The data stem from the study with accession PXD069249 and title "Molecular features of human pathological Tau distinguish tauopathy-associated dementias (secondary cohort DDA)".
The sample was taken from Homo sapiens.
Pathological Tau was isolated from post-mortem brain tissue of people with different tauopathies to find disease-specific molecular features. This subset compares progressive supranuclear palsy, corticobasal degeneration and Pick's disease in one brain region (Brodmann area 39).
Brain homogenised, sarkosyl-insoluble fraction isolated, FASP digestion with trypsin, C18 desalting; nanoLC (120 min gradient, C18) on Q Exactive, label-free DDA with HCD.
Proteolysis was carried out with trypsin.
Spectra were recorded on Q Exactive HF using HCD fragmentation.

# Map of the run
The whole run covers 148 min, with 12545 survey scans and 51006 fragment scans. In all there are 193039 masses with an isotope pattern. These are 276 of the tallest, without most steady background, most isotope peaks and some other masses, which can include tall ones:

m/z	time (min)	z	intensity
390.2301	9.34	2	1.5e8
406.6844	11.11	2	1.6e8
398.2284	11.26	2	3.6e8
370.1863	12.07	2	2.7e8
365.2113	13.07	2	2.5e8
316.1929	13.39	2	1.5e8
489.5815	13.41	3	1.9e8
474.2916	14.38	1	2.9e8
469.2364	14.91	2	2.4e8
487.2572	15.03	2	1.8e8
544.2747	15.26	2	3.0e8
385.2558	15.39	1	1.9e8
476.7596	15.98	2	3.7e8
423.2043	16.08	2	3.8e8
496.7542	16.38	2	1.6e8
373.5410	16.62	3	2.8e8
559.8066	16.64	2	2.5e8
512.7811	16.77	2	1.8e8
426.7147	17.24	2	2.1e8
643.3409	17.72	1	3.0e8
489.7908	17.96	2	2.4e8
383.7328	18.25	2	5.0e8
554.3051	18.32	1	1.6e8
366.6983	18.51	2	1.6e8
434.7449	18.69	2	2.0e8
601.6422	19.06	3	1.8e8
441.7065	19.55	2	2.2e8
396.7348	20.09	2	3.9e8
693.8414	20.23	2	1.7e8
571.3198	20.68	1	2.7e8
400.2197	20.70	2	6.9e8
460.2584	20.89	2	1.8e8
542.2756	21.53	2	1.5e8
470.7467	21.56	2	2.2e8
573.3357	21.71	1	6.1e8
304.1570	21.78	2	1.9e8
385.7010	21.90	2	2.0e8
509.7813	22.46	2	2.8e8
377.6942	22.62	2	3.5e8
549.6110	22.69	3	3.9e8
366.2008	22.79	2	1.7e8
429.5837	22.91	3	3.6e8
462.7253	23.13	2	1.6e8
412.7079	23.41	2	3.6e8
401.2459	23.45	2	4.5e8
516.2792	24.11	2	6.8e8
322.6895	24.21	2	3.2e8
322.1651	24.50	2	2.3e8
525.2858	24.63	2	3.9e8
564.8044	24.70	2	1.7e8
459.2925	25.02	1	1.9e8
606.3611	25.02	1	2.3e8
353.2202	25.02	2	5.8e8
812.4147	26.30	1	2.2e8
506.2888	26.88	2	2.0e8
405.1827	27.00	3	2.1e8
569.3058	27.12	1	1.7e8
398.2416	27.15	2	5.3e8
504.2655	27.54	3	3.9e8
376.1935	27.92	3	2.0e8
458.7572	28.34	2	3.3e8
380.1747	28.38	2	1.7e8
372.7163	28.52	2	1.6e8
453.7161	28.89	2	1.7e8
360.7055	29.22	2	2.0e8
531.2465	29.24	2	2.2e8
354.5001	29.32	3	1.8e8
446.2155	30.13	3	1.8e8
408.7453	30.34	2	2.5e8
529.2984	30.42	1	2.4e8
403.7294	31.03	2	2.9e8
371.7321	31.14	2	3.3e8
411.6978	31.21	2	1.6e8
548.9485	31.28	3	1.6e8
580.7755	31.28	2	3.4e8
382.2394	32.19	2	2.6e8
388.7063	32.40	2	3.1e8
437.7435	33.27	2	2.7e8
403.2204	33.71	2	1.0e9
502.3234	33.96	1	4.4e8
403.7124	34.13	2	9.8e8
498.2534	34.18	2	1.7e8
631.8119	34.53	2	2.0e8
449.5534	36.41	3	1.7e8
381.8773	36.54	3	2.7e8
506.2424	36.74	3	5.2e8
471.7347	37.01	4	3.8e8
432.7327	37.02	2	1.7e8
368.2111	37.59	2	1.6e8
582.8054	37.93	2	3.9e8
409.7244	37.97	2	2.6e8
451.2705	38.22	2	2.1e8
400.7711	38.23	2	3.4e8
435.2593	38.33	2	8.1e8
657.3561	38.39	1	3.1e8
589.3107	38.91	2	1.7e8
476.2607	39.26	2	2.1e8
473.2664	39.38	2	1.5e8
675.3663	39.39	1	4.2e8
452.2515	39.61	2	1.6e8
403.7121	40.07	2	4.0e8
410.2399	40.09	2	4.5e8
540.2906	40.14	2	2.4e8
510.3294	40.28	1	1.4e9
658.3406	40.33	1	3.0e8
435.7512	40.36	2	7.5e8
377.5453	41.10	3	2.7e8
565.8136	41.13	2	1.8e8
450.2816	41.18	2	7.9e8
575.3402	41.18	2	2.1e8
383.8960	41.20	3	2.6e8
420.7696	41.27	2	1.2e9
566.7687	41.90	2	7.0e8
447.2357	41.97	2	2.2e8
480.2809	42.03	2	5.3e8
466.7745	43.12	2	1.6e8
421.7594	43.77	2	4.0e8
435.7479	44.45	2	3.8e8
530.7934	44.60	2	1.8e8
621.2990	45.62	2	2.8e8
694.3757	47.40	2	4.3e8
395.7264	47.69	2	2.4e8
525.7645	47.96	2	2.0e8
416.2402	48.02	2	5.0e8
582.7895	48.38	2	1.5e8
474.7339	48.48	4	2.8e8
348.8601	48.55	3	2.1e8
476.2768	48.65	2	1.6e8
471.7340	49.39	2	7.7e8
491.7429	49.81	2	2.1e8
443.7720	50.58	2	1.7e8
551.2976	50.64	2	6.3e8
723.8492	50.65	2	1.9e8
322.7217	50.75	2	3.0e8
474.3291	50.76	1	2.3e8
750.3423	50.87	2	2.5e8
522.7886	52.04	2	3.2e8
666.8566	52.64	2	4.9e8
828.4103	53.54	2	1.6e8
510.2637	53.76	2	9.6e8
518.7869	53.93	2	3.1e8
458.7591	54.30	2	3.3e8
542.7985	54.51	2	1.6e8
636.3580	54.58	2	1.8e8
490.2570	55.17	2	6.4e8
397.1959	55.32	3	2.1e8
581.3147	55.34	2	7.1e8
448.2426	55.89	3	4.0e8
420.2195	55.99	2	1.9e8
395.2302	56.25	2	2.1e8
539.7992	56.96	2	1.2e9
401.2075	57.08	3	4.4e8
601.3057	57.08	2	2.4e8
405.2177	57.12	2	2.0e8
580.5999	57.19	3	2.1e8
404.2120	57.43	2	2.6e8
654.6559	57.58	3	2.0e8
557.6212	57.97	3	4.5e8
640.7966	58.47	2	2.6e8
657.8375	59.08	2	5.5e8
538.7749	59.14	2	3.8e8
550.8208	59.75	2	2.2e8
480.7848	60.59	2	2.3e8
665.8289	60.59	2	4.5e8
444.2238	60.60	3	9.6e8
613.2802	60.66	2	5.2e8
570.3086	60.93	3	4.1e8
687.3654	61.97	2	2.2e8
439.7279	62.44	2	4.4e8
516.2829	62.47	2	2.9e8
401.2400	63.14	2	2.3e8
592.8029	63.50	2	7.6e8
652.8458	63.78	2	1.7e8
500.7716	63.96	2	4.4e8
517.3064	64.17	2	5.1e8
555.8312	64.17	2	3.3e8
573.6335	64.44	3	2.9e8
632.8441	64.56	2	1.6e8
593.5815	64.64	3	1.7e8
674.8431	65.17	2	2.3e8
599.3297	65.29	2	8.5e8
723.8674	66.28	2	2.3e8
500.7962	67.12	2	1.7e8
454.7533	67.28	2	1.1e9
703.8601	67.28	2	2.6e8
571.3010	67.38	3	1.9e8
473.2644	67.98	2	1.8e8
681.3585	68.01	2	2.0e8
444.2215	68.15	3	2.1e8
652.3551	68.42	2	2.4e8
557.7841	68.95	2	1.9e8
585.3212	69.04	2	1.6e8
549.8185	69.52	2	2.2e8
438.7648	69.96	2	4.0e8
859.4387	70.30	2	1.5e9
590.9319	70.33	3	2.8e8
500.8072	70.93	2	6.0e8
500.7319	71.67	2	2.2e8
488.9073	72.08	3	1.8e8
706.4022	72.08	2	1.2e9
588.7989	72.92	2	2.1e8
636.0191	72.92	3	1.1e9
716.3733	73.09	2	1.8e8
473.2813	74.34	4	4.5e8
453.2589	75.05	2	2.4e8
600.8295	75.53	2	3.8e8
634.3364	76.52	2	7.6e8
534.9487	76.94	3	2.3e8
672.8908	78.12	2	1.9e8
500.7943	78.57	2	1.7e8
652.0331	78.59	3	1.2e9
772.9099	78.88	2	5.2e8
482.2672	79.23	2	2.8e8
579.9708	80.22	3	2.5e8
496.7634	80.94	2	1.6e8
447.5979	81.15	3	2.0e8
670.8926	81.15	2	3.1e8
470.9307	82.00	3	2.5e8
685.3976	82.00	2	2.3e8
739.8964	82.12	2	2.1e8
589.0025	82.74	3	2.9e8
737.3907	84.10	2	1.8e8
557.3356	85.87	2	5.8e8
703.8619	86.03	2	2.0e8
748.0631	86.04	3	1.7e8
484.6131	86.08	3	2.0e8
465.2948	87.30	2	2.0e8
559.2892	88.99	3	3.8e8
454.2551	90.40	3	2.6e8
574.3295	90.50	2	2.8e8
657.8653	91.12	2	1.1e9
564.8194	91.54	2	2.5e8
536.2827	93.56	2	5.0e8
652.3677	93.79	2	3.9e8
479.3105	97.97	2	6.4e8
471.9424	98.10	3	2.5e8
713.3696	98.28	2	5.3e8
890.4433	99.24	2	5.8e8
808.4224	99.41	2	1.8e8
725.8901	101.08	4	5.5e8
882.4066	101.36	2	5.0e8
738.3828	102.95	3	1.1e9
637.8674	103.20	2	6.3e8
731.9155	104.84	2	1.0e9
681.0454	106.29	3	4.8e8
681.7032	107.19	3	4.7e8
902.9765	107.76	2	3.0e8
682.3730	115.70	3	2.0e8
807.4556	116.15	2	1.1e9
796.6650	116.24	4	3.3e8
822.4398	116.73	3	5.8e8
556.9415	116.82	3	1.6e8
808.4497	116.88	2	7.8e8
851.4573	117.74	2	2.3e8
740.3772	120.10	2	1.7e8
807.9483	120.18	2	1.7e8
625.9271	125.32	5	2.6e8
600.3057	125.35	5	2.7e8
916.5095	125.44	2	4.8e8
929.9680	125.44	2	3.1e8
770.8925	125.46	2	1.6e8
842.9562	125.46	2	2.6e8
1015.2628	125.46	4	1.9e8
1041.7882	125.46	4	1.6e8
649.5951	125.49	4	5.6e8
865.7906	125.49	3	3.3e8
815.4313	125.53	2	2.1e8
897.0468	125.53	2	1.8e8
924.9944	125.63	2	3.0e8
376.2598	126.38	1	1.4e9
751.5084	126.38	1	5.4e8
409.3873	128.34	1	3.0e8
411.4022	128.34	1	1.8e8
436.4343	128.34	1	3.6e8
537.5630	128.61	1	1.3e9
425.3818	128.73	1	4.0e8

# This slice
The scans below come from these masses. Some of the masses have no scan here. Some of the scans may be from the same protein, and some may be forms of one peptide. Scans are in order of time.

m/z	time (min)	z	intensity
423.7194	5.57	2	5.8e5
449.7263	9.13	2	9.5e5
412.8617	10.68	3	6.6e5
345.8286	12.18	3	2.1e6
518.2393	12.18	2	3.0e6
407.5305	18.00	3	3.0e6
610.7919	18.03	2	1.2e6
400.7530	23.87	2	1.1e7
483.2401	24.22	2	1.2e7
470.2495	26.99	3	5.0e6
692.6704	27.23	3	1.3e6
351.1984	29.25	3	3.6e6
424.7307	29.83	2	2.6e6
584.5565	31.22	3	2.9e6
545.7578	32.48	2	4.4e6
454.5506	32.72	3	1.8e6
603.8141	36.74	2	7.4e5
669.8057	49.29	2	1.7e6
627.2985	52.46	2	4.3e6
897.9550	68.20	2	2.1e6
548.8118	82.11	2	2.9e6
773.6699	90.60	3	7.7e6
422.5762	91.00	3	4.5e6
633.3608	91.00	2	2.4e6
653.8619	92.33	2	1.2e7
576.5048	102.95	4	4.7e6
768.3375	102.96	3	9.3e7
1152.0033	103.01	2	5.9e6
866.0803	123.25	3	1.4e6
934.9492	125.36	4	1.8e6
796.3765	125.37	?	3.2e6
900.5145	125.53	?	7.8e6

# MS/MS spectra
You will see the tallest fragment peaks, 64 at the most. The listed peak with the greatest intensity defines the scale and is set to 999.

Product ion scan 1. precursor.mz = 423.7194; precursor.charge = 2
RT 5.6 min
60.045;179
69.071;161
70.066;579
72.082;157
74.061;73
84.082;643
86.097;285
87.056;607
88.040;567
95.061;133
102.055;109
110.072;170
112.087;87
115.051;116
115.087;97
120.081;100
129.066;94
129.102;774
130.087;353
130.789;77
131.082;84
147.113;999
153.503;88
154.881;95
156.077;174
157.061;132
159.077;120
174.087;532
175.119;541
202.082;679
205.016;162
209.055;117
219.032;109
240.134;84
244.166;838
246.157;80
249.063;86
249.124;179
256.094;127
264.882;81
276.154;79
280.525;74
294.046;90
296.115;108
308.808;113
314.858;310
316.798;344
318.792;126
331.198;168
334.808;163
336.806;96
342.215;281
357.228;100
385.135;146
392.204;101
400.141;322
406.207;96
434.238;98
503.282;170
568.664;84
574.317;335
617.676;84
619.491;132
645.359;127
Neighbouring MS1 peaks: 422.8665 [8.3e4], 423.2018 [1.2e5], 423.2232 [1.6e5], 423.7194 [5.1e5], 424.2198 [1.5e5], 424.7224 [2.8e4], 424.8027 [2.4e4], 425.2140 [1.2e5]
Interpreted peaks: 147.11 -> y1 +K, 244.17 -> y2 +P, 331.20 -> y3 +S, 503.28 -> y5 +AT, 574.32 -> y6 +A, 645.36 -> y7 +A, 202.08 -> b2 +NS, 129.10 -> y1-H2O, 130.09 -> y1-NH3, 256.09 -> b3-NH3, 87.06 -> a1, 174.09 -> a2, 60.05 -> imm(S), 70.07 -> imm(P), 74.06 -> imm(T), 84.08 -> imm(K-NH3)
Peptide: NSAAATSPK (confidence 99%)
Protein: Calcium/calmodulin-dependent protein kinase type II subunit beta (CAMK2B, Q13554)

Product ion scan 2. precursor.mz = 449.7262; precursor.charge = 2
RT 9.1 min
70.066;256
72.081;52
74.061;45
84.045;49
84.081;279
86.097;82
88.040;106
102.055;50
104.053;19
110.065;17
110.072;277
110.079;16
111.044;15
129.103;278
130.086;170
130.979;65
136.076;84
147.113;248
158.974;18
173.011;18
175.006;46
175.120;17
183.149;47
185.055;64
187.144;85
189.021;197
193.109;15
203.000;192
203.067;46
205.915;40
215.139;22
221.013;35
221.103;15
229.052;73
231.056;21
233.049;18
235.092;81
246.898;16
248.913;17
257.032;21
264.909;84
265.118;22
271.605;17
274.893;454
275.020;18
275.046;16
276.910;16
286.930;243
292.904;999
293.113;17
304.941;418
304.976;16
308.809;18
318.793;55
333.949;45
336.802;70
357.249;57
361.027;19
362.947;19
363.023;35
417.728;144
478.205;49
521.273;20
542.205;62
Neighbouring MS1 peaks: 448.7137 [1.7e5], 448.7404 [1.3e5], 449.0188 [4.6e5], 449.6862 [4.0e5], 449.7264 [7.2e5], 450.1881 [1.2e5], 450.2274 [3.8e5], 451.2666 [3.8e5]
Interpreted peaks: 147.11 -> y1 +K, 357.25 -> y3 +PL, 542.21 -> b4, 271.61 -> b4++, 129.10 -> y1-H2O, 130.09 -> y1-NH3, 221.10 -> b2-CH4SO, 478.21 -> b4-CH4SO, 417.73 -> parent-CH4SO++, 70.07 -> imm(P), 84.05 -> imm(E-H2O), 84.08 -> imm(K-NH3), 86.10 -> imm(L/I), 102.06 -> imm(E), 104.05 -> imm(M), 110.07 -> imm(H)
Peptide: HM(ox)QEPLK (confidence 70%)
Protein: Microtubule-associated protein 1A (MAP1A, P78559), if the peptide is right

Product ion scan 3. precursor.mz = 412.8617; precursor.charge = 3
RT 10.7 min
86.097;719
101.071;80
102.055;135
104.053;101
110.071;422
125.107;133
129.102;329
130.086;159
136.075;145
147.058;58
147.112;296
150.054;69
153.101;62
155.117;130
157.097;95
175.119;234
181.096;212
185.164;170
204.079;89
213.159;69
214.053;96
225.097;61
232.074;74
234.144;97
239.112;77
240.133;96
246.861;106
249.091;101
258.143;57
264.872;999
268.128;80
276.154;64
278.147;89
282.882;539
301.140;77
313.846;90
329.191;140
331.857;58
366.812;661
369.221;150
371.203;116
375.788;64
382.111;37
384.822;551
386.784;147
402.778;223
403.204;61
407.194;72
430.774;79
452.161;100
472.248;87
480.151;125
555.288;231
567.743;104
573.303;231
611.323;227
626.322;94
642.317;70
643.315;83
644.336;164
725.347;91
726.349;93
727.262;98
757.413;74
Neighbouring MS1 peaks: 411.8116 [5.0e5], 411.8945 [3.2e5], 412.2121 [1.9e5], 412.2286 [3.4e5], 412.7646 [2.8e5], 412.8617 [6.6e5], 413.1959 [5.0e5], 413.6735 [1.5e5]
Interpreted peaks: 147.11 -> y1 +K, 234.14 -> y2 +S, 371.20 -> y3 +H, 472.25 -> y4 +T, 573.30 -> y5 +T, 644.34 -> y6 +A, 757.41 -> y7 +L, 249.09 -> b2 +TM(ox), 480.15 -> b4 +GC(pam), 129.10 -> y1-H2O, 130.09 -> y1-NH3, 555.29 -> y5-H2O, 278.15 -> y5-H2O++, 626.32 -> y6-H2O, 452.16 -> a4, 407.19 -> parent-NH3+++, 86.10 -> imm(L/I), 104.05 -> imm(M), 110.07 -> imm(H)
Peptide: TM(ox)GC(pam)LATTHSK (confidence 99%)
Protein: 4-aminobutyrate aminotransferase, mitochondrial (ABAT, P80404)

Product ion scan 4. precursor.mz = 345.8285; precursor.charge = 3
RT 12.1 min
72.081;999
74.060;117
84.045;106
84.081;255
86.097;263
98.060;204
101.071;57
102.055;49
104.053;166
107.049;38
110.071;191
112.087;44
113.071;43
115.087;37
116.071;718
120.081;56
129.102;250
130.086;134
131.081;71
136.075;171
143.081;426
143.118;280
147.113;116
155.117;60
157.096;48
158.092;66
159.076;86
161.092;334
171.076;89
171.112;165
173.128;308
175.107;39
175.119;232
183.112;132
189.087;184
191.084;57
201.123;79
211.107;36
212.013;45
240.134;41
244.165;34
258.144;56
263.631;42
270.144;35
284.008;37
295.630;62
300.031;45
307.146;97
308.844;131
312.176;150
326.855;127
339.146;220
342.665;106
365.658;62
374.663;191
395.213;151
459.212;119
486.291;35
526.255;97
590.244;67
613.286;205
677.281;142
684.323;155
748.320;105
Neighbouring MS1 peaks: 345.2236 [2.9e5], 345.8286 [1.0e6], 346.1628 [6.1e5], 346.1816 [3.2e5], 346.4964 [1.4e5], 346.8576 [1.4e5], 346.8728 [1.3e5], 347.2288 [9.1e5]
Interpreted peaks: 175.12 -> y1 +R, 312.18 -> y2 +H, 459.21 -> y3 +M(ox), 295.63 -> y4++ +M, 677.28 -> y5 +S, 339.15 -> y5++, 748.32 -> y6 +A, 374.66 -> y6++, 189.09 -> b2 +ST, 158.09 -> y1-NH3, 395.21 -> y3-CH4SO, 526.26 -> y4-CH4SO, 263.63 -> y4-CH4SO++, 613.29 -> y5-CH4SO, 307.15 -> y5-CH4SO++, 684.32 -> y6-CH4SO, 342.67 -> y6-CH4SO++, 365.66 -> y6-H2O++, 171.08 -> b2-H2O, 270.14 -> b3-H2O, 161.09 -> a2, 240.13 -> internal VAS-H2O, 258.14 -> internal VAS, 72.08 -> imm(V), 74.06 -> imm(T), 104.05 -> imm(M), 110.07 -> imm(H), 112.09 -> imm(R-NH3)
Peptide: STVASMM(ox)HR (confidence 98%)
Protein: Calcium/calmodulin-dependent protein kinase type II subunit beta (CAMK2B, Q13554) (or a close relative)

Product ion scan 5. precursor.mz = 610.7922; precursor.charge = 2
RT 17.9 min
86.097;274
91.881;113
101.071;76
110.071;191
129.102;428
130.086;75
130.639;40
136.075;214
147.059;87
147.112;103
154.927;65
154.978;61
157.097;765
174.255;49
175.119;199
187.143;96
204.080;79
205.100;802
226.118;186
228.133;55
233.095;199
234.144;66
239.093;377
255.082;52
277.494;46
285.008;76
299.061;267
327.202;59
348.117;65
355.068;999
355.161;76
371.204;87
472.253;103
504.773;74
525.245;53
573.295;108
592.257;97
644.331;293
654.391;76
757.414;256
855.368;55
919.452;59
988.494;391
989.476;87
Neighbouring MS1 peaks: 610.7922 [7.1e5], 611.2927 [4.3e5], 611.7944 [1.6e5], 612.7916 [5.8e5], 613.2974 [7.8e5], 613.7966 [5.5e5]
Relative to scan 3, the neutral mass is about 15.99 Da lighter. Recurring here: that scan's y1, y2, y3, y4, y5, y6 and y7. Shifted by that mass: scan 3's b2 to 233.10.
Interpreted peaks: 147.11 -> y1 +K, 234.14 -> y2 +S, 371.20 -> y3 +H, 472.25 -> y4 +T, 573.30 -> y5 +T, 644.33 -> y6 +A, 757.41 -> y7 +L, 988.49 -> y9 +GC(pam), 233.10 -> b2 +TM, 129.10 -> y1-H2O, 130.09 -> y1-NH3, 205.10 -> a2, 86.10 -> imm(L/I), 110.07 -> imm(H)
Peptide: TMGC(pam)LATTHSK (confidence 99%)
Protein: 4-aminobutyrate aminotransferase, mitochondrial (ABAT, P80404)

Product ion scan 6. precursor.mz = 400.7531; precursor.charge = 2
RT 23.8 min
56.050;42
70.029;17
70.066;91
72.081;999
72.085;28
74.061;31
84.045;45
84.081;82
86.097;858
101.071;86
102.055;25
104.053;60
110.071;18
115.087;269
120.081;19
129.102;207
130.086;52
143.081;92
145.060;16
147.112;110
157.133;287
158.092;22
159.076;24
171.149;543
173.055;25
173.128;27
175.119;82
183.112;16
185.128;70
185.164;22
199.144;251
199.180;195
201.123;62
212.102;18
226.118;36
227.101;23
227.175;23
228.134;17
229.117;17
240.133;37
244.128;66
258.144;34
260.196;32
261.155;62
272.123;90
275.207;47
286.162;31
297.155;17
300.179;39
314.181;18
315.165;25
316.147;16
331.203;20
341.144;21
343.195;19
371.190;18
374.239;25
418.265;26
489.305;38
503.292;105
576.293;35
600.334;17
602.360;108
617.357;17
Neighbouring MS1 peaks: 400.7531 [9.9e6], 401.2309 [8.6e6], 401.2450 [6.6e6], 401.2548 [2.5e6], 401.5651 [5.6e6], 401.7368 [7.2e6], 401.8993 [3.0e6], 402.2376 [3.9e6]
Interpreted peaks: 147.11 -> y1 +K, 260.20 -> y2 +L, 602.36 -> y5 +RDA, 199.14 -> b2 +VV, 129.10 -> y1-H2O, 130.09 -> y1-NH3, 171.15 -> a2, 157.13 -> internal AL-CO, 185.13 -> internal AL, 72.08 -> imm(V), 84.08 -> imm(K-NH3), 86.10 -> imm(L/I)
Peptide: VVRDALK (confidence 30%)
Protein: ATP synthase subunit epsilon-like protein, mitochondrial (ATP5F1EP2, Q5VTU8), if the peptide is right

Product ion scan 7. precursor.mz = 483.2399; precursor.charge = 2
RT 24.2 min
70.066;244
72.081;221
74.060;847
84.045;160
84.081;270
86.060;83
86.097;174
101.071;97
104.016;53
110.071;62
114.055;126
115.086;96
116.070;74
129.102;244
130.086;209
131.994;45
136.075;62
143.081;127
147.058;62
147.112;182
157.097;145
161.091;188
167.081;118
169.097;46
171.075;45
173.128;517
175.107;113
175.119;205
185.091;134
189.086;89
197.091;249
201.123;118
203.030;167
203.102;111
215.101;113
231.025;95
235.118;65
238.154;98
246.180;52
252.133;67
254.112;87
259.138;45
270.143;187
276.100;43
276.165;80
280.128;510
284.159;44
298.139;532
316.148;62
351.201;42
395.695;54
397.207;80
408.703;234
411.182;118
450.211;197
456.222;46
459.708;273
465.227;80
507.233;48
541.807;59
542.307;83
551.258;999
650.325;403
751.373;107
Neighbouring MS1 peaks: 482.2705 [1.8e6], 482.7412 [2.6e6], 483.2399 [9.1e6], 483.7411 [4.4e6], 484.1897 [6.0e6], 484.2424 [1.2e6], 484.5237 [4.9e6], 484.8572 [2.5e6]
Interpreted peaks: 175.12 -> y1 +R, 276.17 -> y2 +T, 450.21 -> y3 +C(pam), 551.26 -> y4 +T, 650.33 -> y5 +V, 751.37 -> y6 +T, 114.06 -> b1 +(ac)-A, 215.10 -> b2 +T, 316.15 -> b3 +T, 259.14 -> y2-NH3, 197.09 -> b2-H2O, 298.14 -> b3-H2O, 397.21 -> b4-H2O, 86.06 -> a1, 72.08 -> imm(V), 74.06 -> imm(T)
Peptide: (ac)-ATTVTC(pam)TR (confidence 99%)
Protein: Calcium/calmodulin-dependent protein kinase type II subunit beta (CAMK2B, Q13554)

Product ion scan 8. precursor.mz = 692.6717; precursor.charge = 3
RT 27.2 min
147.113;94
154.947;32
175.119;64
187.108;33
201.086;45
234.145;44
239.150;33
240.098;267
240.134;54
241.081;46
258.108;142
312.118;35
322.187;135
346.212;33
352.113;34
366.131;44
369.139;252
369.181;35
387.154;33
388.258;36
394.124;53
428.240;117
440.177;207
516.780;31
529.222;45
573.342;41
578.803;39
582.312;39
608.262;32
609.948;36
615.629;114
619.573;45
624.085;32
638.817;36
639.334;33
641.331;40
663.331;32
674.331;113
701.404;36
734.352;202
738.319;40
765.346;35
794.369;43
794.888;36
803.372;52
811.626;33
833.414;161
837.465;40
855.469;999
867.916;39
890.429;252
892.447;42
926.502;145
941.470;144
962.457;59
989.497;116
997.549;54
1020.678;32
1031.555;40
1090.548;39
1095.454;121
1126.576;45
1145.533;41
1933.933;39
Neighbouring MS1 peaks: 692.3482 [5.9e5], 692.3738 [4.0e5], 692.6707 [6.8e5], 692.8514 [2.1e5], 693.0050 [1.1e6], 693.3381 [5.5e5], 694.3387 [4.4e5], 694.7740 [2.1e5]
Interpreted peaks: 147.11 -> y1 +K, 388.26 -> y3 +QI, 734.35 -> y6 +C(pam)GD, 833.41 -> y7 +V, 962.46 -> y8 +E, 1090.55 -> y9 +K, 638.82 -> y11++ +GE, 674.33 -> y12++ +A, 803.37 -> y14++ +EE, 794.37 -> y14-H2O++, 187.11 -> a2
Peptide: VDQKEEAGEKEVC(pam)GDQIK (confidence 99%)
Protein: Isoform 3 of Seipin (BSCL2, Q96G97-4)

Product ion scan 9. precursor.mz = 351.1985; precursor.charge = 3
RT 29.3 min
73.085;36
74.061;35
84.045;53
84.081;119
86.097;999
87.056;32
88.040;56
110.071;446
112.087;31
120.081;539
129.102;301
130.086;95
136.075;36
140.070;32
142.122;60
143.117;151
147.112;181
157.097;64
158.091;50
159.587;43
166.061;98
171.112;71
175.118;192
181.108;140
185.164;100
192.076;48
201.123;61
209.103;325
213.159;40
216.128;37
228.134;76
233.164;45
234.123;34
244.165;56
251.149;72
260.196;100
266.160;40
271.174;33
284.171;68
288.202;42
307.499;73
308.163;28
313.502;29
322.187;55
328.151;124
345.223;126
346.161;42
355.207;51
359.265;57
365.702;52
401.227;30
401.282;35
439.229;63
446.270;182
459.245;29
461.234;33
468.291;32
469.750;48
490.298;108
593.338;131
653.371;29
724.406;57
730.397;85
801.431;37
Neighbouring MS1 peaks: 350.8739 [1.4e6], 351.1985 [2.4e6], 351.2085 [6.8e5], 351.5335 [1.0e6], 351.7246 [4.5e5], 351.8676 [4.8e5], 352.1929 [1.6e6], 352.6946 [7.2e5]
Interpreted peaks: 175.12 -> y1 +R, 288.20 -> y2 +L, 345.22 -> y3 +G, 446.27 -> y4 +T, 593.34 -> y5 +F, 730.40 -> y6 +H, 365.70 -> y6++, 801.43 -> y7 +A, 469.75 -> y8++ +H, 313.50 -> y8+++, 251.15 -> b2 +IH, 322.19 -> b3 +A, 459.25 -> b4 +H, 158.09 -> y1-NH3, 271.17 -> y2-NH3, 461.23 -> y8-NH3++, 143.12 -> internal GL-CO, 171.11 -> internal GL, 181.11 -> internal HA-CO, 209.10 -> internal HA, 346.16 -> internal HAH, 74.06 -> imm(T), 86.10 -> imm(L/I), 110.07 -> imm(H), 112.09 -> imm(R-NH3), 120.08 -> imm(F)
Peptide: IHAHFTGLR (confidence 99%)
Protein: Isoform 3 of Seipin (BSCL2, Q96G97-4) (or a close relative)

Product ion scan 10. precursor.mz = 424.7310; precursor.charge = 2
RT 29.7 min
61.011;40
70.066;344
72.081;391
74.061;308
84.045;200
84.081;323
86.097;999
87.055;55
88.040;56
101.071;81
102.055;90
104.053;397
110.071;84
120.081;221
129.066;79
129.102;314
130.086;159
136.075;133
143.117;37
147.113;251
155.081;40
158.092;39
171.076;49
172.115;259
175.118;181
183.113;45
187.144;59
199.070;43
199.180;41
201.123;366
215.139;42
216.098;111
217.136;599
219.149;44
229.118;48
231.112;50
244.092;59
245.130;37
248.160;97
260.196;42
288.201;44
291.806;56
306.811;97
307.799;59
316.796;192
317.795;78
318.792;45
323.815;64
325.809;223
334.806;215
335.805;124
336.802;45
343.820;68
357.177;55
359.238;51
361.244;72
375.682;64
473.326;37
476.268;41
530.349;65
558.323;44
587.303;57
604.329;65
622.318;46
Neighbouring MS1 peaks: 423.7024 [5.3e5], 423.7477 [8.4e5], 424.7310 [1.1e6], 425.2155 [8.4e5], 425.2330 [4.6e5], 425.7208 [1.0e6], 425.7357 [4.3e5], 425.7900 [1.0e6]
Interpreted peaks: 147.11 -> y1 +K, 248.16 -> y2 +T, 361.24 -> y3 +L, 476.27 -> y4 +D, 604.33 -> y5 +Q, 245.13 -> b2 +MI, 129.10 -> y1-H2O, 130.09 -> y1-NH3, 587.30 -> y5-NH3, 217.14 -> a2, 357.18 -> internal IQD, 74.06 -> imm(T), 84.05 -> imm(Q-NH3), 84.08 -> imm(K-NH3), 86.10 -> imm(L/I), 88.04 -> imm(D), 101.07 -> imm(Q), 104.05 -> imm(M)
Peptide: MIQDLTK (confidence 95%)
Protein: Glutamine-dependent NAD(+) synthetase (NADSYN1, Q6IA69)

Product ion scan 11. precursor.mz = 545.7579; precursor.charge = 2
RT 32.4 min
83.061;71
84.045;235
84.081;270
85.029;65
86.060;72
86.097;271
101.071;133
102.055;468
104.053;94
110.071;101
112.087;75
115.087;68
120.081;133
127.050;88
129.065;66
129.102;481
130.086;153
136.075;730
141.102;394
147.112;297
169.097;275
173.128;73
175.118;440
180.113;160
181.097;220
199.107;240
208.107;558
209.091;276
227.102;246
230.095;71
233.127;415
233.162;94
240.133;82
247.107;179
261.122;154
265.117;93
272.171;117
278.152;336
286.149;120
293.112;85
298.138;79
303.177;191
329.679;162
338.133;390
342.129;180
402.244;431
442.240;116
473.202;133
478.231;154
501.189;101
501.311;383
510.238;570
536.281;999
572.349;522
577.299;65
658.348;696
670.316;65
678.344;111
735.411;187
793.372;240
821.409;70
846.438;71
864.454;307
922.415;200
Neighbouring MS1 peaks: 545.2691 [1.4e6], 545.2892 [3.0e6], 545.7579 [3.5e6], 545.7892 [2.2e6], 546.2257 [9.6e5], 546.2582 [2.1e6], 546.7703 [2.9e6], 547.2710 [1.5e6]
Interpreted peaks: 147.11 -> y1 +K, 278.15 -> y2 +M, 478.23 -> y4 +AE, 577.30 -> y5 +V, 678.34 -> y6 +T, 793.37 -> y7 +D, 922.42 -> y8 +E, 510.24 -> y9++ +P, 169.10 -> b2 +AP, 298.14 -> b3 +E, 129.10 -> y1-H2O, 130.09 -> y1-NH3, 141.10 -> a2, 342.13 -> internal PED, 84.05 -> imm(E-H2O), 84.08 -> imm(K-NH3), 102.06 -> imm(E), 104.05 -> imm(M)
Peptide: APEDTVAEMK (confidence 99%)
Protein: Microtubule-associated protein 1A (MAP1A, P78559)
Likely interfering peptide: QPEYAVVQR (2+), giving 175.12 -> y1, 303.18 -> y2, 402.24 -> y3, 501.31 -> y4, 572.35 -> y5, 735.41 -> y6, 864.45 -> y7

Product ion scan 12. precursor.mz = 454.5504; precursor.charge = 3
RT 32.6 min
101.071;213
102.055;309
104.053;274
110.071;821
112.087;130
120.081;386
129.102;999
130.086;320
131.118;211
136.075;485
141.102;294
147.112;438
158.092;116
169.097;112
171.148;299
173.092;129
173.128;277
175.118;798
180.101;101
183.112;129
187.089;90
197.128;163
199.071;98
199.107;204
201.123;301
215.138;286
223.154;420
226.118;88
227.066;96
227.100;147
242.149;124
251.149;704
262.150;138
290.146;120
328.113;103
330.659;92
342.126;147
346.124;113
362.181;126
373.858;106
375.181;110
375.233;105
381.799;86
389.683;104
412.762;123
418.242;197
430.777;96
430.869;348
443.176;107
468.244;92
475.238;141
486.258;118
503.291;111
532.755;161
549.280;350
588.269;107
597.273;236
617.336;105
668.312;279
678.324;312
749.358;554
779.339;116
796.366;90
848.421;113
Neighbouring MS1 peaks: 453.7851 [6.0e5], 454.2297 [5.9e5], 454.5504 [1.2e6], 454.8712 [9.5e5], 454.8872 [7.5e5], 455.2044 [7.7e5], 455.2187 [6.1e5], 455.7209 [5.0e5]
Relative to scan 11, the neutral mass is about 271.13 Da heavier. Shared peaks include scan 11's b2. Moved by the same mass: scan 11's y1 to 418.24 (y3 here), y2 to 549.28 (y4 here), y4 to 749.36 (y6 here), y5 to 848.42 (y7 here).
Interpreted peaks: 175.12 -> y1 +R, 290.15 -> y2 +D, 418.24 -> y3 +K, 549.28 -> y4 +M, 678.32 -> y5 +E, 749.36 -> y6 +A, 375.18 -> y6++, 848.42 -> y7 +V, 475.24 -> y8++ +T, 532.76 -> y9++ +D, 597.27 -> y10++ +E, 430.87 -> y11+++ +P, 169.10 -> b2 +AP, 158.09 -> y1-NH3, 330.66 -> y5-H2O++, 588.27 -> y10-H2O++, 141.10 -> a2, 328.11 -> internal EDT-H2O, 342.13 -> internal PED, 346.12 -> internal EDT, 443.18 -> internal PEDT, 102.06 -> imm(E), 104.05 -> imm(M), 112.09 -> imm(R-NH3)
Peptide: APEDTVAEMKDR (confidence 99%)
Protein: Microtubule-associated protein 1A (MAP1A, P78559)

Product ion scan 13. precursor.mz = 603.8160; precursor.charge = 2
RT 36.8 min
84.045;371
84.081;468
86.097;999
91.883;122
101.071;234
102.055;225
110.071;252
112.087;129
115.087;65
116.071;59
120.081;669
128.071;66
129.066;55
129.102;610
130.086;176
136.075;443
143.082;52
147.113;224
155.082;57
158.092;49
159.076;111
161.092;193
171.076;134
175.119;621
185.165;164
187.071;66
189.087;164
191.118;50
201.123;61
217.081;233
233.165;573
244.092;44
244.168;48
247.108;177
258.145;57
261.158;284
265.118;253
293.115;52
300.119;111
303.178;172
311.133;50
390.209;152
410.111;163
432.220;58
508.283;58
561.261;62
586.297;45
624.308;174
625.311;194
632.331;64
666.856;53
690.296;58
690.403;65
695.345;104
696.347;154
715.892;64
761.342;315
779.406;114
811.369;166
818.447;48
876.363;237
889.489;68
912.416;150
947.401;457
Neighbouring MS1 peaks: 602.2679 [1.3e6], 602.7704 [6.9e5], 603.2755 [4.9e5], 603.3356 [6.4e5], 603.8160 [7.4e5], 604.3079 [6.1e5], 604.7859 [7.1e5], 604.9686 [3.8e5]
Interpreted peaks: 147.11 -> y1 +K, 690.40 -> y6, 889.49 -> y8 +AQ, 189.09 -> b2 +TS, 129.10 -> y1-H2O, 130.09 -> y1-NH3, 171.08 -> b2-H2O, 300.12 -> b3-H2O, 161.09 -> a2, 84.05 -> imm(E-H2O), 84.08 -> imm(K-NH3), 86.10 -> imm(L/I), 101.07 -> imm(Q), 102.06 -> imm(E)
Peptide: TSEAQELTTVK (confidence 99%)
Protein: WD repeat-containing protein 17 (WDR17, Q8IZU2)
Likely interfering peptide: LFADAEEEQR (2+), giving 175.12 -> y1, 261.16 -> b2, 303.18 -> y2, 432.22 -> y3, 561.26 -> y4, 761.34 -> y6, 876.36 -> y7, 947.40 -> y8

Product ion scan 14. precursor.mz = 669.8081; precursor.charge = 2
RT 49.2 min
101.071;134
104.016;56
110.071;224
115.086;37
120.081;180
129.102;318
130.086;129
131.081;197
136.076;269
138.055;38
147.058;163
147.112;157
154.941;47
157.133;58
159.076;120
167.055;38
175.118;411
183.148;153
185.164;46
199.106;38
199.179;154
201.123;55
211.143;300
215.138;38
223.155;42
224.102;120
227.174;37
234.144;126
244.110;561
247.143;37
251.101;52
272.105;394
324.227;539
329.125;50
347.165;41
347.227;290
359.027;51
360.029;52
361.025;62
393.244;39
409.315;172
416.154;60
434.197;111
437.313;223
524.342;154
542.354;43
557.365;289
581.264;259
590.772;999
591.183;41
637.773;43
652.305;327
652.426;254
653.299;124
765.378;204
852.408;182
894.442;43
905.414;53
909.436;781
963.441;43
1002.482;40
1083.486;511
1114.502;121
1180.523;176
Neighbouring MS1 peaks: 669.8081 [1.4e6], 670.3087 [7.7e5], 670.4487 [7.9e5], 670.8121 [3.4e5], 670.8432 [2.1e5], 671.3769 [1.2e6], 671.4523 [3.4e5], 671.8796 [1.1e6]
Interpreted peaks: 175.12 -> y1 +R, 347.17 -> y3 +GD, 434.20 -> y4 +S, 581.26 -> y5 +F, 652.31 -> y6 +A, 765.38 -> y7 +L, 852.41 -> y8 +S, 909.44 -> y9 +G, 1083.49 -> y10 +C(pam), 1180.52 -> y11 +P, 590.77 -> y11++, 159.08 -> b2 +SA, 905.41 -> b9, 131.08 -> a2, 201.12 -> internal SL, 244.11 -> internal PC(pam)-CO, 272.11 -> internal PC(pam), 329.13 -> internal PC(pam)G, 416.15 -> internal PC(pam)GS, 120.08 -> imm(F)
Peptide: SAPC(pam)GSLAFSGDR (confidence 99%)
Protein: Microtubule-associated protein 1A (MAP1A, P78559)

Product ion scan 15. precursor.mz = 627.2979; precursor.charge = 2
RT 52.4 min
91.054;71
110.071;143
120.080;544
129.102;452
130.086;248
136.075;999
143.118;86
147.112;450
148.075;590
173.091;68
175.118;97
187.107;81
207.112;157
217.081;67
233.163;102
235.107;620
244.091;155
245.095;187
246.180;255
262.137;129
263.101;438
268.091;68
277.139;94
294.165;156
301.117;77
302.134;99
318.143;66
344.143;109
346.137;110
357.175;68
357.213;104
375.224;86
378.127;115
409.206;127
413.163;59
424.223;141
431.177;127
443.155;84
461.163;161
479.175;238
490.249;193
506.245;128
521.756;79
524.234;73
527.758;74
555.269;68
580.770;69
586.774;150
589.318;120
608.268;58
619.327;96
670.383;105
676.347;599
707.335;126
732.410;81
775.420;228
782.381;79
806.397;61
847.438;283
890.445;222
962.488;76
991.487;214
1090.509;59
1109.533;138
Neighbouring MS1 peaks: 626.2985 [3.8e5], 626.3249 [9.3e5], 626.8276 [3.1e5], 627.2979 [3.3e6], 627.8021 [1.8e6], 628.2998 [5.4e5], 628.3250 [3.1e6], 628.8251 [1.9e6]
Interpreted peaks: 147.11 -> y1 +K, 775.42 -> y6, 890.45 -> y7 +D, 479.18 -> b4, 129.10 -> y1-H2O, 130.09 -> y1-NH3, 346.14 -> b3-H2O, 461.16 -> b4-H2O, 120.08 -> imm(F)
Peptide: FTDDPC(pam)FLPK (confidence 50%); alternatively FDTDPC(pam)FLPK (confidence 40%)
Protein: Catenin alpha-3 (CTNNA3, Q9UI47), if the peptide is right

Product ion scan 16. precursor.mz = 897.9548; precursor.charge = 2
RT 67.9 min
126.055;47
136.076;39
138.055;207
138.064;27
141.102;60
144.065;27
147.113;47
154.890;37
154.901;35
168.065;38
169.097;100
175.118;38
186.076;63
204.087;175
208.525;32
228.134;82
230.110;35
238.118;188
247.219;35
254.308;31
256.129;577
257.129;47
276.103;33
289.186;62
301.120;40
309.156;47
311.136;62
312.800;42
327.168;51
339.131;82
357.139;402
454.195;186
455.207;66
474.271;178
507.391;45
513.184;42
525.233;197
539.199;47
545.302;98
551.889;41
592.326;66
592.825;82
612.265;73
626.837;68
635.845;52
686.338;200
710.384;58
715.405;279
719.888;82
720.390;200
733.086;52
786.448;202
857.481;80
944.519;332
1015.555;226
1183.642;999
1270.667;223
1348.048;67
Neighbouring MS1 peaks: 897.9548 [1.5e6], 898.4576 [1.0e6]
Interpreted peaks: 147.11 -> y1 +K, 289.19 -> y3 +AA, 474.27 -> y5 +GQ, 545.30 -> y6 +A, 715.41 -> y8 +GL, 786.45 -> y9 +A, 857.48 -> y10 +A, 944.52 -> y11 +S, 1015.56 -> y12 +A, 1183.64 -> y14 +PA, 592.33 -> y14++, 1270.67 -> y15 +S, 635.85 -> y15++, 719.89 -> y17++ +PA, 357.14 -> b4, 454.20 -> b5 +P, 525.23 -> b6 +A, 612.27 -> b7 +S, 626.84 -> y15-H2O++, 339.13 -> b4-H2O, 141.10 -> internal AP-CO, 169.10 -> internal AP, 238.12 -> internal SAP-H2O, 256.13 -> internal SAP, 327.17 -> internal SAPA, 592.83 -> y14++ M+1
Peptide: (pyro)-QSSAPASPAASAAGLAGQAAK (confidence 99%)
Protein: Isoform 6 of Calcium/calmodulin-dependent protein kinase type II subunit gamma (CAMK2G, Q13555-6) (or a close relative)

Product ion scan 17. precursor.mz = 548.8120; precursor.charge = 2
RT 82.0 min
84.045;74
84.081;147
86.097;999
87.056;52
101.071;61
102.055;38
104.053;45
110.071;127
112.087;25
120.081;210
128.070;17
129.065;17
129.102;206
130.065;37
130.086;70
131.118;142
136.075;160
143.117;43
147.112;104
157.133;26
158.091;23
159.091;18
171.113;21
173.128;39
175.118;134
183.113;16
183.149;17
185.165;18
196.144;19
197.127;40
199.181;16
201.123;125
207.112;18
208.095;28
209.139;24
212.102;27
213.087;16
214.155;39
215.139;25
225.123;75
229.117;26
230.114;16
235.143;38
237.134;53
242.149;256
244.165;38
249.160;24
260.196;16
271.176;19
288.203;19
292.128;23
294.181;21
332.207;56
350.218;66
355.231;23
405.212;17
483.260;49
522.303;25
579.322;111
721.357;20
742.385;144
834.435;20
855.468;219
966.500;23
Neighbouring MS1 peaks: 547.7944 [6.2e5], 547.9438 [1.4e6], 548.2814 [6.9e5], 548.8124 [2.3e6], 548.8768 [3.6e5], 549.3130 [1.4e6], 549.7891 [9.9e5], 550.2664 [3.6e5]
Interpreted peaks: 175.12 -> y1 +R, 288.20 -> y2 +L, 522.30 -> y4 +AY, 579.32 -> y5 +G, 742.39 -> y6 +Y, 855.47 -> y7 +L, 242.15 -> b2 +IQ, 355.23 -> b3 +L, 158.09 -> y1-NH3, 271.18 -> y2-NH3, 966.50 -> y8-NH3, 225.12 -> b2-NH3, 214.16 -> a2, 129.07 -> internal GA, 292.13 -> internal YGA, 405.21 -> internal QLY, 84.05 -> imm(Q-NH3), 86.10 -> imm(L/I), 101.07 -> imm(Q), 112.09 -> imm(R-NH3), 136.08 -> imm(Y)
Peptide: IQLYGAYLR (confidence 99%)
Protein: Isoform 3 of Seipin (BSCL2, Q96G97-4) (or a close relative)

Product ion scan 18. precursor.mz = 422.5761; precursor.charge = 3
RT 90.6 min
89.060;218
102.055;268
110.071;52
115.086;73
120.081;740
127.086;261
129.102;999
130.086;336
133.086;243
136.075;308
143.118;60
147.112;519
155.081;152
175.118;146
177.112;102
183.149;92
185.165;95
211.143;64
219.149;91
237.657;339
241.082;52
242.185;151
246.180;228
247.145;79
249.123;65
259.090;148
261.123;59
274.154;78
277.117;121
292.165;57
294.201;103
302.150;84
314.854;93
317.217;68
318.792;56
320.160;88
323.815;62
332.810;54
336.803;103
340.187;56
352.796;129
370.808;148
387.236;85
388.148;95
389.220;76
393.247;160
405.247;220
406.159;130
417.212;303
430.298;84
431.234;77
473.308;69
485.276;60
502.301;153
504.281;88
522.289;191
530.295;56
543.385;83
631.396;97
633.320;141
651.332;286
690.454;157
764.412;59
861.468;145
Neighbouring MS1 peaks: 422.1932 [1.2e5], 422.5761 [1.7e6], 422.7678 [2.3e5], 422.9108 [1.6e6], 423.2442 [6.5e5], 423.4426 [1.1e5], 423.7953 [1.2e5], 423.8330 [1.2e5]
Interpreted peaks: 147.11 -> y1 +K, 246.18 -> y2 +V, 393.25 -> y3 +F, 522.29 -> y4 +E, 651.33 -> y5 +E, 764.41 -> y6 +L, 861.47 -> y7 +P, 431.23 -> y7++, 242.19 -> b2 +LK, 405.25 -> b3 +Y, 502.30 -> b4 +P, 129.10 -> y1-H2O, 130.09 -> y1-NH3, 504.28 -> y4-H2O, 633.32 -> y5-H2O, 387.24 -> b3-H2O, 485.28 -> b4-NH3, 340.19 -> internal PLE, 388.15 -> internal EEF-H2O, 406.16 -> internal EEF, 102.06 -> imm(E), 120.08 -> imm(F), 136.08 -> imm(Y)
Peptide: LKYPLEEFVK (confidence 99%)
Protein: 4-aminobutyrate aminotransferase, mitochondrial (ABAT, P80404)

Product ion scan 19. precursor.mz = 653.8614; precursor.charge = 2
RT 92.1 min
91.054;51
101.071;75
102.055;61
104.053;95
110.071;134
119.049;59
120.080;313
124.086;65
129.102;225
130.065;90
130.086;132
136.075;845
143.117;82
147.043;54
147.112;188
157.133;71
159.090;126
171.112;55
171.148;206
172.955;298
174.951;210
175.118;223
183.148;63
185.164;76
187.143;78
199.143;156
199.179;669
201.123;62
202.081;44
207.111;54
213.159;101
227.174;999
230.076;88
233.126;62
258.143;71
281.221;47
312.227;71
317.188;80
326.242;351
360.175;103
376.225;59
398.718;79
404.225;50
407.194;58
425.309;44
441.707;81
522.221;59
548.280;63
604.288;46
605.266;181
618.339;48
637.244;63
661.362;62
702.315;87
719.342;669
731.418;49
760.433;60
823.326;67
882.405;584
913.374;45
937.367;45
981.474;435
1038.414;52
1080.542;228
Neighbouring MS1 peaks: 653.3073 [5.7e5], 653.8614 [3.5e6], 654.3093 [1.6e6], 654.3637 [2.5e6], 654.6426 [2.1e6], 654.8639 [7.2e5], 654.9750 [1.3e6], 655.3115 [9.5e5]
Interpreted peaks: none
Peptide: unassigned

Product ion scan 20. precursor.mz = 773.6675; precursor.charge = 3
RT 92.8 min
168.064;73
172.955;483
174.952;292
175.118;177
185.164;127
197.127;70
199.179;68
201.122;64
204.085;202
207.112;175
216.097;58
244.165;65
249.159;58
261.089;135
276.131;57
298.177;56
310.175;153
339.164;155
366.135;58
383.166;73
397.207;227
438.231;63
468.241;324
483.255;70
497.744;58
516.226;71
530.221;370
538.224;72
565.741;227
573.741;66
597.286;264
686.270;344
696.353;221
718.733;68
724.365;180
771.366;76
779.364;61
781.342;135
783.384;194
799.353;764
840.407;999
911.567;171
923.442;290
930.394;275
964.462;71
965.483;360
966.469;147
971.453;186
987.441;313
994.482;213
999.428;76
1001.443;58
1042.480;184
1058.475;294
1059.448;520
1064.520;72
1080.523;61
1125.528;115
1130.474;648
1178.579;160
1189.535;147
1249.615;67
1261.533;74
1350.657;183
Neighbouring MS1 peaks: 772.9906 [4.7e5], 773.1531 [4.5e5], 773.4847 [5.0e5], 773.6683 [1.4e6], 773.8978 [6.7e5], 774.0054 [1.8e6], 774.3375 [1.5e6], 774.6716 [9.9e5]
Interpreted peaks: 310.18 -> y2 +YK, 397.21 -> y3 +S, 468.24 -> y4 +A, 597.29 -> y5 +E, 696.35 -> y6 +V, 783.38 -> y7 +S, 840.41 -> y8 +G, 987.44 -> y9 +M(ox), 1058.48 -> y10 +A, 383.17 -> b4, 686.27 -> b7 +STD, 799.35 -> b8 +L, 930.39 -> b9 +M, 1059.45 -> b10 +E, 530.22 -> b10++, 1130.47 -> b11 +A, 565.74 -> b11++, 923.44 -> y9-CH4SO, 994.48 -> y10-CH4SO, 781.34 -> b8-H2O, 261.09 -> internal ME
Peptide: ASSHSTDLMEAMAM(ox)GSVEASYK (confidence 90%); alternatively ASSHSTDLMEAM(ox)AMGSVEASYK (confidence 10%)
Protein: Isoform M1 of Pyruvate kinase PKM (PKM, P14618-2)

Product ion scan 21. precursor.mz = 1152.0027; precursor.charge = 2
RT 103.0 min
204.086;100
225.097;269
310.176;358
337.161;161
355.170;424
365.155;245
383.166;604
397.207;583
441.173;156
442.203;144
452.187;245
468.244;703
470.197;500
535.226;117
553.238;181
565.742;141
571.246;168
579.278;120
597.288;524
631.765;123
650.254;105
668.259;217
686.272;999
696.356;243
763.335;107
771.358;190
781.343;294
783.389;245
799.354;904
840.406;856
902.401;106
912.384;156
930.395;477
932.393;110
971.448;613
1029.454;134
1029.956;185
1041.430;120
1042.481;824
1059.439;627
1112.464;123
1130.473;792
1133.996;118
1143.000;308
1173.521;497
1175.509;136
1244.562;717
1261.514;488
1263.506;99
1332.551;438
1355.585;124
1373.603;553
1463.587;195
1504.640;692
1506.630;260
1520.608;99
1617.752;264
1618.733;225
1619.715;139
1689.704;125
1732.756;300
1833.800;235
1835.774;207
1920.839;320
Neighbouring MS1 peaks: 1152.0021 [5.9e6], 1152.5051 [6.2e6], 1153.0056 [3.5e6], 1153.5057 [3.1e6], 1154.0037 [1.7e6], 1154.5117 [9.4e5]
Relative to scan 20, the neutral mass is about 15.99 Da lighter. Shared peaks include scan 20's b11++, y2, y3, y4, y5, y6, y7 and y8. Shifted by that mass: that scan's y9 to 971.45, y10 to 1042.48.
Interpreted peaks: 310.18 -> y2 +YK, 397.21 -> y3 +S, 468.24 -> y4 +A, 597.29 -> y5 +E, 696.36 -> y6 +V, 783.39 -> y7 +S, 840.41 -> y8 +G, 971.45 -> y9 +M, 1042.48 -> y10 +A, 1173.52 -> y11 +M, 1244.56 -> y12 +A, 1373.60 -> y13 +E, 1504.64 -> y14 +M, 1732.76 -> y16 +DL, 1833.80 -> y17 +T, 1920.84 -> y18 +S, 1029.45 -> y19++ +H, 383.17 -> b4, 470.20 -> b5 +S, 571.25 -> b6 +T, 686.27 -> b7 +D, 799.35 -> b8 +L, 930.40 -> b9 +M, 1059.44 -> b10 +E, 1130.47 -> b11 +A, 565.74 -> b11++, 1261.51 -> b12 +M, 1332.55 -> b13 +A, 1463.59 -> b14 +M, 1520.61 -> b15 +G, 1835.77 -> b18 +SVE, 579.28 -> y5-H2O, 1355.59 -> y13-H2O, 365.16 -> b4-H2O, 452.19 -> b5-H2O, 553.24 -> b6-H2O, 668.26 -> b7-H2O, 781.34 -> b8-H2O, 912.38 -> b9-H2O, 1041.43 -> b10-H2O, 1112.46 -> b11-H2O, 355.17 -> a4, 442.20 -> a5, 771.36 -> a8, 902.40 -> a9, 1143.00 -> parent-H2O++, 225.10 -> internal SH, 441.17 -> internal HSTD, 1029.96 -> y19++ M+1
Peptide: ASSHSTDLMEAMAMGSVEASYK (confidence 99%)
Protein: Isoform M1 of Pyruvate kinase PKM (PKM, P14618-2)

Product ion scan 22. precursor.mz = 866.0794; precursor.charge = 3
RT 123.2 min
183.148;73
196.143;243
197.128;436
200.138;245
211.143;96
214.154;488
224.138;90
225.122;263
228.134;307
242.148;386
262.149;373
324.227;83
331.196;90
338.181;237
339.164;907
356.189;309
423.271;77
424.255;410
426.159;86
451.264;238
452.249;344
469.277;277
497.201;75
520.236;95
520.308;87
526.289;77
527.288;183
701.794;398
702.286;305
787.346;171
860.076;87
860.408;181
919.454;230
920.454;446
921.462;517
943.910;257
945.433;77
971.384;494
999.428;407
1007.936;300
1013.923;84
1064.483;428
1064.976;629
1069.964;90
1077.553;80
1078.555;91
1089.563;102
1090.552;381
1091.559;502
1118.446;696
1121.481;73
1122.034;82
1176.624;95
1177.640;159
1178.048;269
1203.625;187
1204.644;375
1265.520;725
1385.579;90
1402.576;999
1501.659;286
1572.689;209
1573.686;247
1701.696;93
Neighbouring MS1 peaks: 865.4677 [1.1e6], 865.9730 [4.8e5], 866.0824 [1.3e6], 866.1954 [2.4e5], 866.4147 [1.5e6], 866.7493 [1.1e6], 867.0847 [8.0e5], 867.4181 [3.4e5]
Interpreted peaks: 262.15 -> y2 +SR, 520.24 -> y4 +EE, 971.38 -> y7 +C(pam)NY, 1118.45 -> y8 +F, 1265.52 -> y9 +F, 1402.58 -> y10 +H, 701.79 -> y10++, 1501.66 -> y11 +V, 1572.69 -> y12 +A, 943.91 -> y15++ +NAE, 1007.94 -> y16++ +Q, 1064.48 -> y17++ +I, 1178.05 -> y19++ +NI, 242.15 -> b2 +QL, 356.19 -> b3 +N, 469.28 -> b4 +I, 1385.58 -> y10-NH3, 999.43 -> y16-NH3++, 224.14 -> b2-H2O, 225.12 -> b2-NH3, 338.18 -> b3-H2O, 339.16 -> b3-NH3, 451.26 -> b4-H2O, 452.25 -> b4-NH3, 1077.55 -> b10-H2O, 1078.56 -> b10-NH3, 1176.62 -> b11-H2O, 1177.64 -> b11-NH3, 214.15 -> a2, 860.08 -> parent-H2O+++, 860.41 -> parent-NH3+++, 200.14 -> internal LN-CO, 228.13 -> internal LN, 1064.98 -> y17++ M+1, 1573.69 -> y12 M+1
Peptide: QLNIIQNAEAVHFFC(pam)NYEESR (confidence 99%)
Protein: 4-aminobutyrate aminotransferase, mitochondrial (ABAT, P80404)

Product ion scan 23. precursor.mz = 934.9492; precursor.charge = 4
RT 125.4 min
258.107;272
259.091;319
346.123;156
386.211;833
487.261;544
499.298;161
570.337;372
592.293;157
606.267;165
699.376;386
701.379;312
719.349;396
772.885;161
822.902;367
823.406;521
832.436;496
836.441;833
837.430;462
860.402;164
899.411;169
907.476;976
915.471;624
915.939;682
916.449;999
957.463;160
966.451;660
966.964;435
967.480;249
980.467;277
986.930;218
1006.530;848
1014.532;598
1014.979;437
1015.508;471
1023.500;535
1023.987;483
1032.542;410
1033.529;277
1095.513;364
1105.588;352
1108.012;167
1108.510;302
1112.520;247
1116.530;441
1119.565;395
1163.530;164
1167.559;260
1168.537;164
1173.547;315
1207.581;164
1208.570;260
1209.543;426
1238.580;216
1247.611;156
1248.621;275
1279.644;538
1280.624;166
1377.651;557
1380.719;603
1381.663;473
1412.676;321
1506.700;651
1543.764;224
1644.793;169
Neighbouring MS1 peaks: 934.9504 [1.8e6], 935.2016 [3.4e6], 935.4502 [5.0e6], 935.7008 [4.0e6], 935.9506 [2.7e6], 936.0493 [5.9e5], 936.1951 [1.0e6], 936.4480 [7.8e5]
Interpreted peaks: 386.21 -> y3 +PNR, 499.30 -> y4 +L, 570.34 -> y5 +A, 699.38 -> y6 +E, 836.44 -> y7 +H, 907.48 -> y8 +A, 1006.53 -> y9 +V, 1279.64 -> y11 +C(pam)V, 1380.72 -> y12 +T, 1543.76 -> y13 +Y, 1644.79 -> y14 +T, 822.90 -> y14++, 606.27 -> b5, 719.35 -> b6 +I, 832.44 -> b7 +L, 1032.54 -> b9 +TV, 1119.57 -> b10 +S, 1248.62 -> b11 +E, 1377.65 -> b12 +E, 1506.70 -> b13 +E, 957.46 -> y17-NH3++, 915.47 -> b8-H2O, 1014.53 -> b9-H2O, 259.09 -> internal EE, 346.12 -> internal SEE, 823.41 -> y14++ M+1
Peptide: YFAHSILTVSEEEWNTGQTYTC(pam)VVAHEALPNR (confidence 99%)
Protein: Immunoglobulin mu heavy chain (P0DOX6)

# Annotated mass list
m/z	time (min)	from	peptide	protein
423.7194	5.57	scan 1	NSAAATSPK	CAMK2B
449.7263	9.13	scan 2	HM(ox)QEPLK (uncertain)	MAP1A, if the peptide is right
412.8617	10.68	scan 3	TM(ox)GC(pam)LATTHSK	ABAT
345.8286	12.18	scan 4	STVASMM(ox)HR	CAMK2B (or a close relative)
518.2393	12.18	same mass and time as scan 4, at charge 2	STVASMM(ox)HR	CAMK2B (or a close relative)
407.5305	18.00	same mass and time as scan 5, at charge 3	TMGC(pam)LATTHSK	ABAT
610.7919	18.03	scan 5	TMGC(pam)LATTHSK	ABAT
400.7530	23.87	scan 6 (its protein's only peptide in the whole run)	VVRDALK (only a guess)	ATP5F1EP2, if the peptide is right (rests on one peptide)
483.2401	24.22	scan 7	(ac)-ATTVTC(pam)TR	CAMK2B
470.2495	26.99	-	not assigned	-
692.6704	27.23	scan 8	VDQKEEAGEKEVC(pam)GDQIK	BSCL2
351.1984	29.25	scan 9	IHAHFTGLR	BSCL2 (or a close relative)
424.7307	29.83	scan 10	MIQDLTK	NADSYN1
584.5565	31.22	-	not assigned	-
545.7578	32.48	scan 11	APEDTVAEMK	MAP1A
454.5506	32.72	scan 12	APEDTVAEMKDR	MAP1A
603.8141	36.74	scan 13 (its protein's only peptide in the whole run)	TSEAQELTTVK	WDR17 (rests on one peptide)
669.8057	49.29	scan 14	SAPC(pam)GSLAFSGDR	MAP1A
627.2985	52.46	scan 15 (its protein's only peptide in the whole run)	FTDDPC(pam)FLPK (only a guess)	CTNNA3, if the peptide is right (rests on one peptide)
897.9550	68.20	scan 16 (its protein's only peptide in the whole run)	(pyro)-QSSAPASPAASAAGLAGQAAK	CAMK2G (or a close relative) (rests on one peptide)
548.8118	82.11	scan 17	IQLYGAYLR	BSCL2 (or a close relative)
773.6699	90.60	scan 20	ASSHSTDLMEAMAM(ox)GSVEASYK (site uncertain)	PKM
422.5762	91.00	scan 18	LKYPLEEFVK	ABAT
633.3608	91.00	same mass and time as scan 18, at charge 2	LKYPLEEFVK	ABAT
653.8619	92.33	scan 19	not assigned	-
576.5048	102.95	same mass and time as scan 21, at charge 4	ASSHSTDLMEAMAMGSVEASYK	PKM
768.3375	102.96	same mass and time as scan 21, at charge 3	ASSHSTDLMEAMAMGSVEASYK	PKM
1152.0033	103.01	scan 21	ASSHSTDLMEAMAMGSVEASYK	PKM
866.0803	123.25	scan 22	QLNIIQNAEAVHFFC(pam)NYEESR	ABAT
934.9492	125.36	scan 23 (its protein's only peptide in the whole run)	YFAHSILTVSEEEWNTGQTYTC(pam)VVAHEALPNR	Immunoglobulin mu heavy chain (P0DOX6) (rests on one peptide)
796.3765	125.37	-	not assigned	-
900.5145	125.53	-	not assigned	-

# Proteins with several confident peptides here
- Scans 1, 4 and 7: 3 peptides of Calcium/calmodulin-dependent protein kinase type II subunit beta (CAMK2B, Q13554). These scans cover residues 2-9, 276-284 and 361-369 of its 666 residues. 1 of the peptides could also come from a close relative.
- Scans 3, 5, 18 and 22: 3 peptides of 4-aminobutyrate aminotransferase, mitochondrial (ABAT, P80404). These scans cover residues 61-81, 221-231 and 251-260 of its 500 residues.
- Scans 8, 9 and 17: 3 peptides of Isoform 3 of Seipin (BSCL2, Q96G97-4). These scans cover residues 6-23 and 271-288 of its 462 residues. 2 of the peptides could also come from a close relative.
- Scans 11, 12 and 14: 3 peptides of Microtubule-associated protein 1A (MAP1A, P78559). These scans cover residues 1510-1521 and 2188-2200 of its 2803 residues. Scan 2 may belong here too.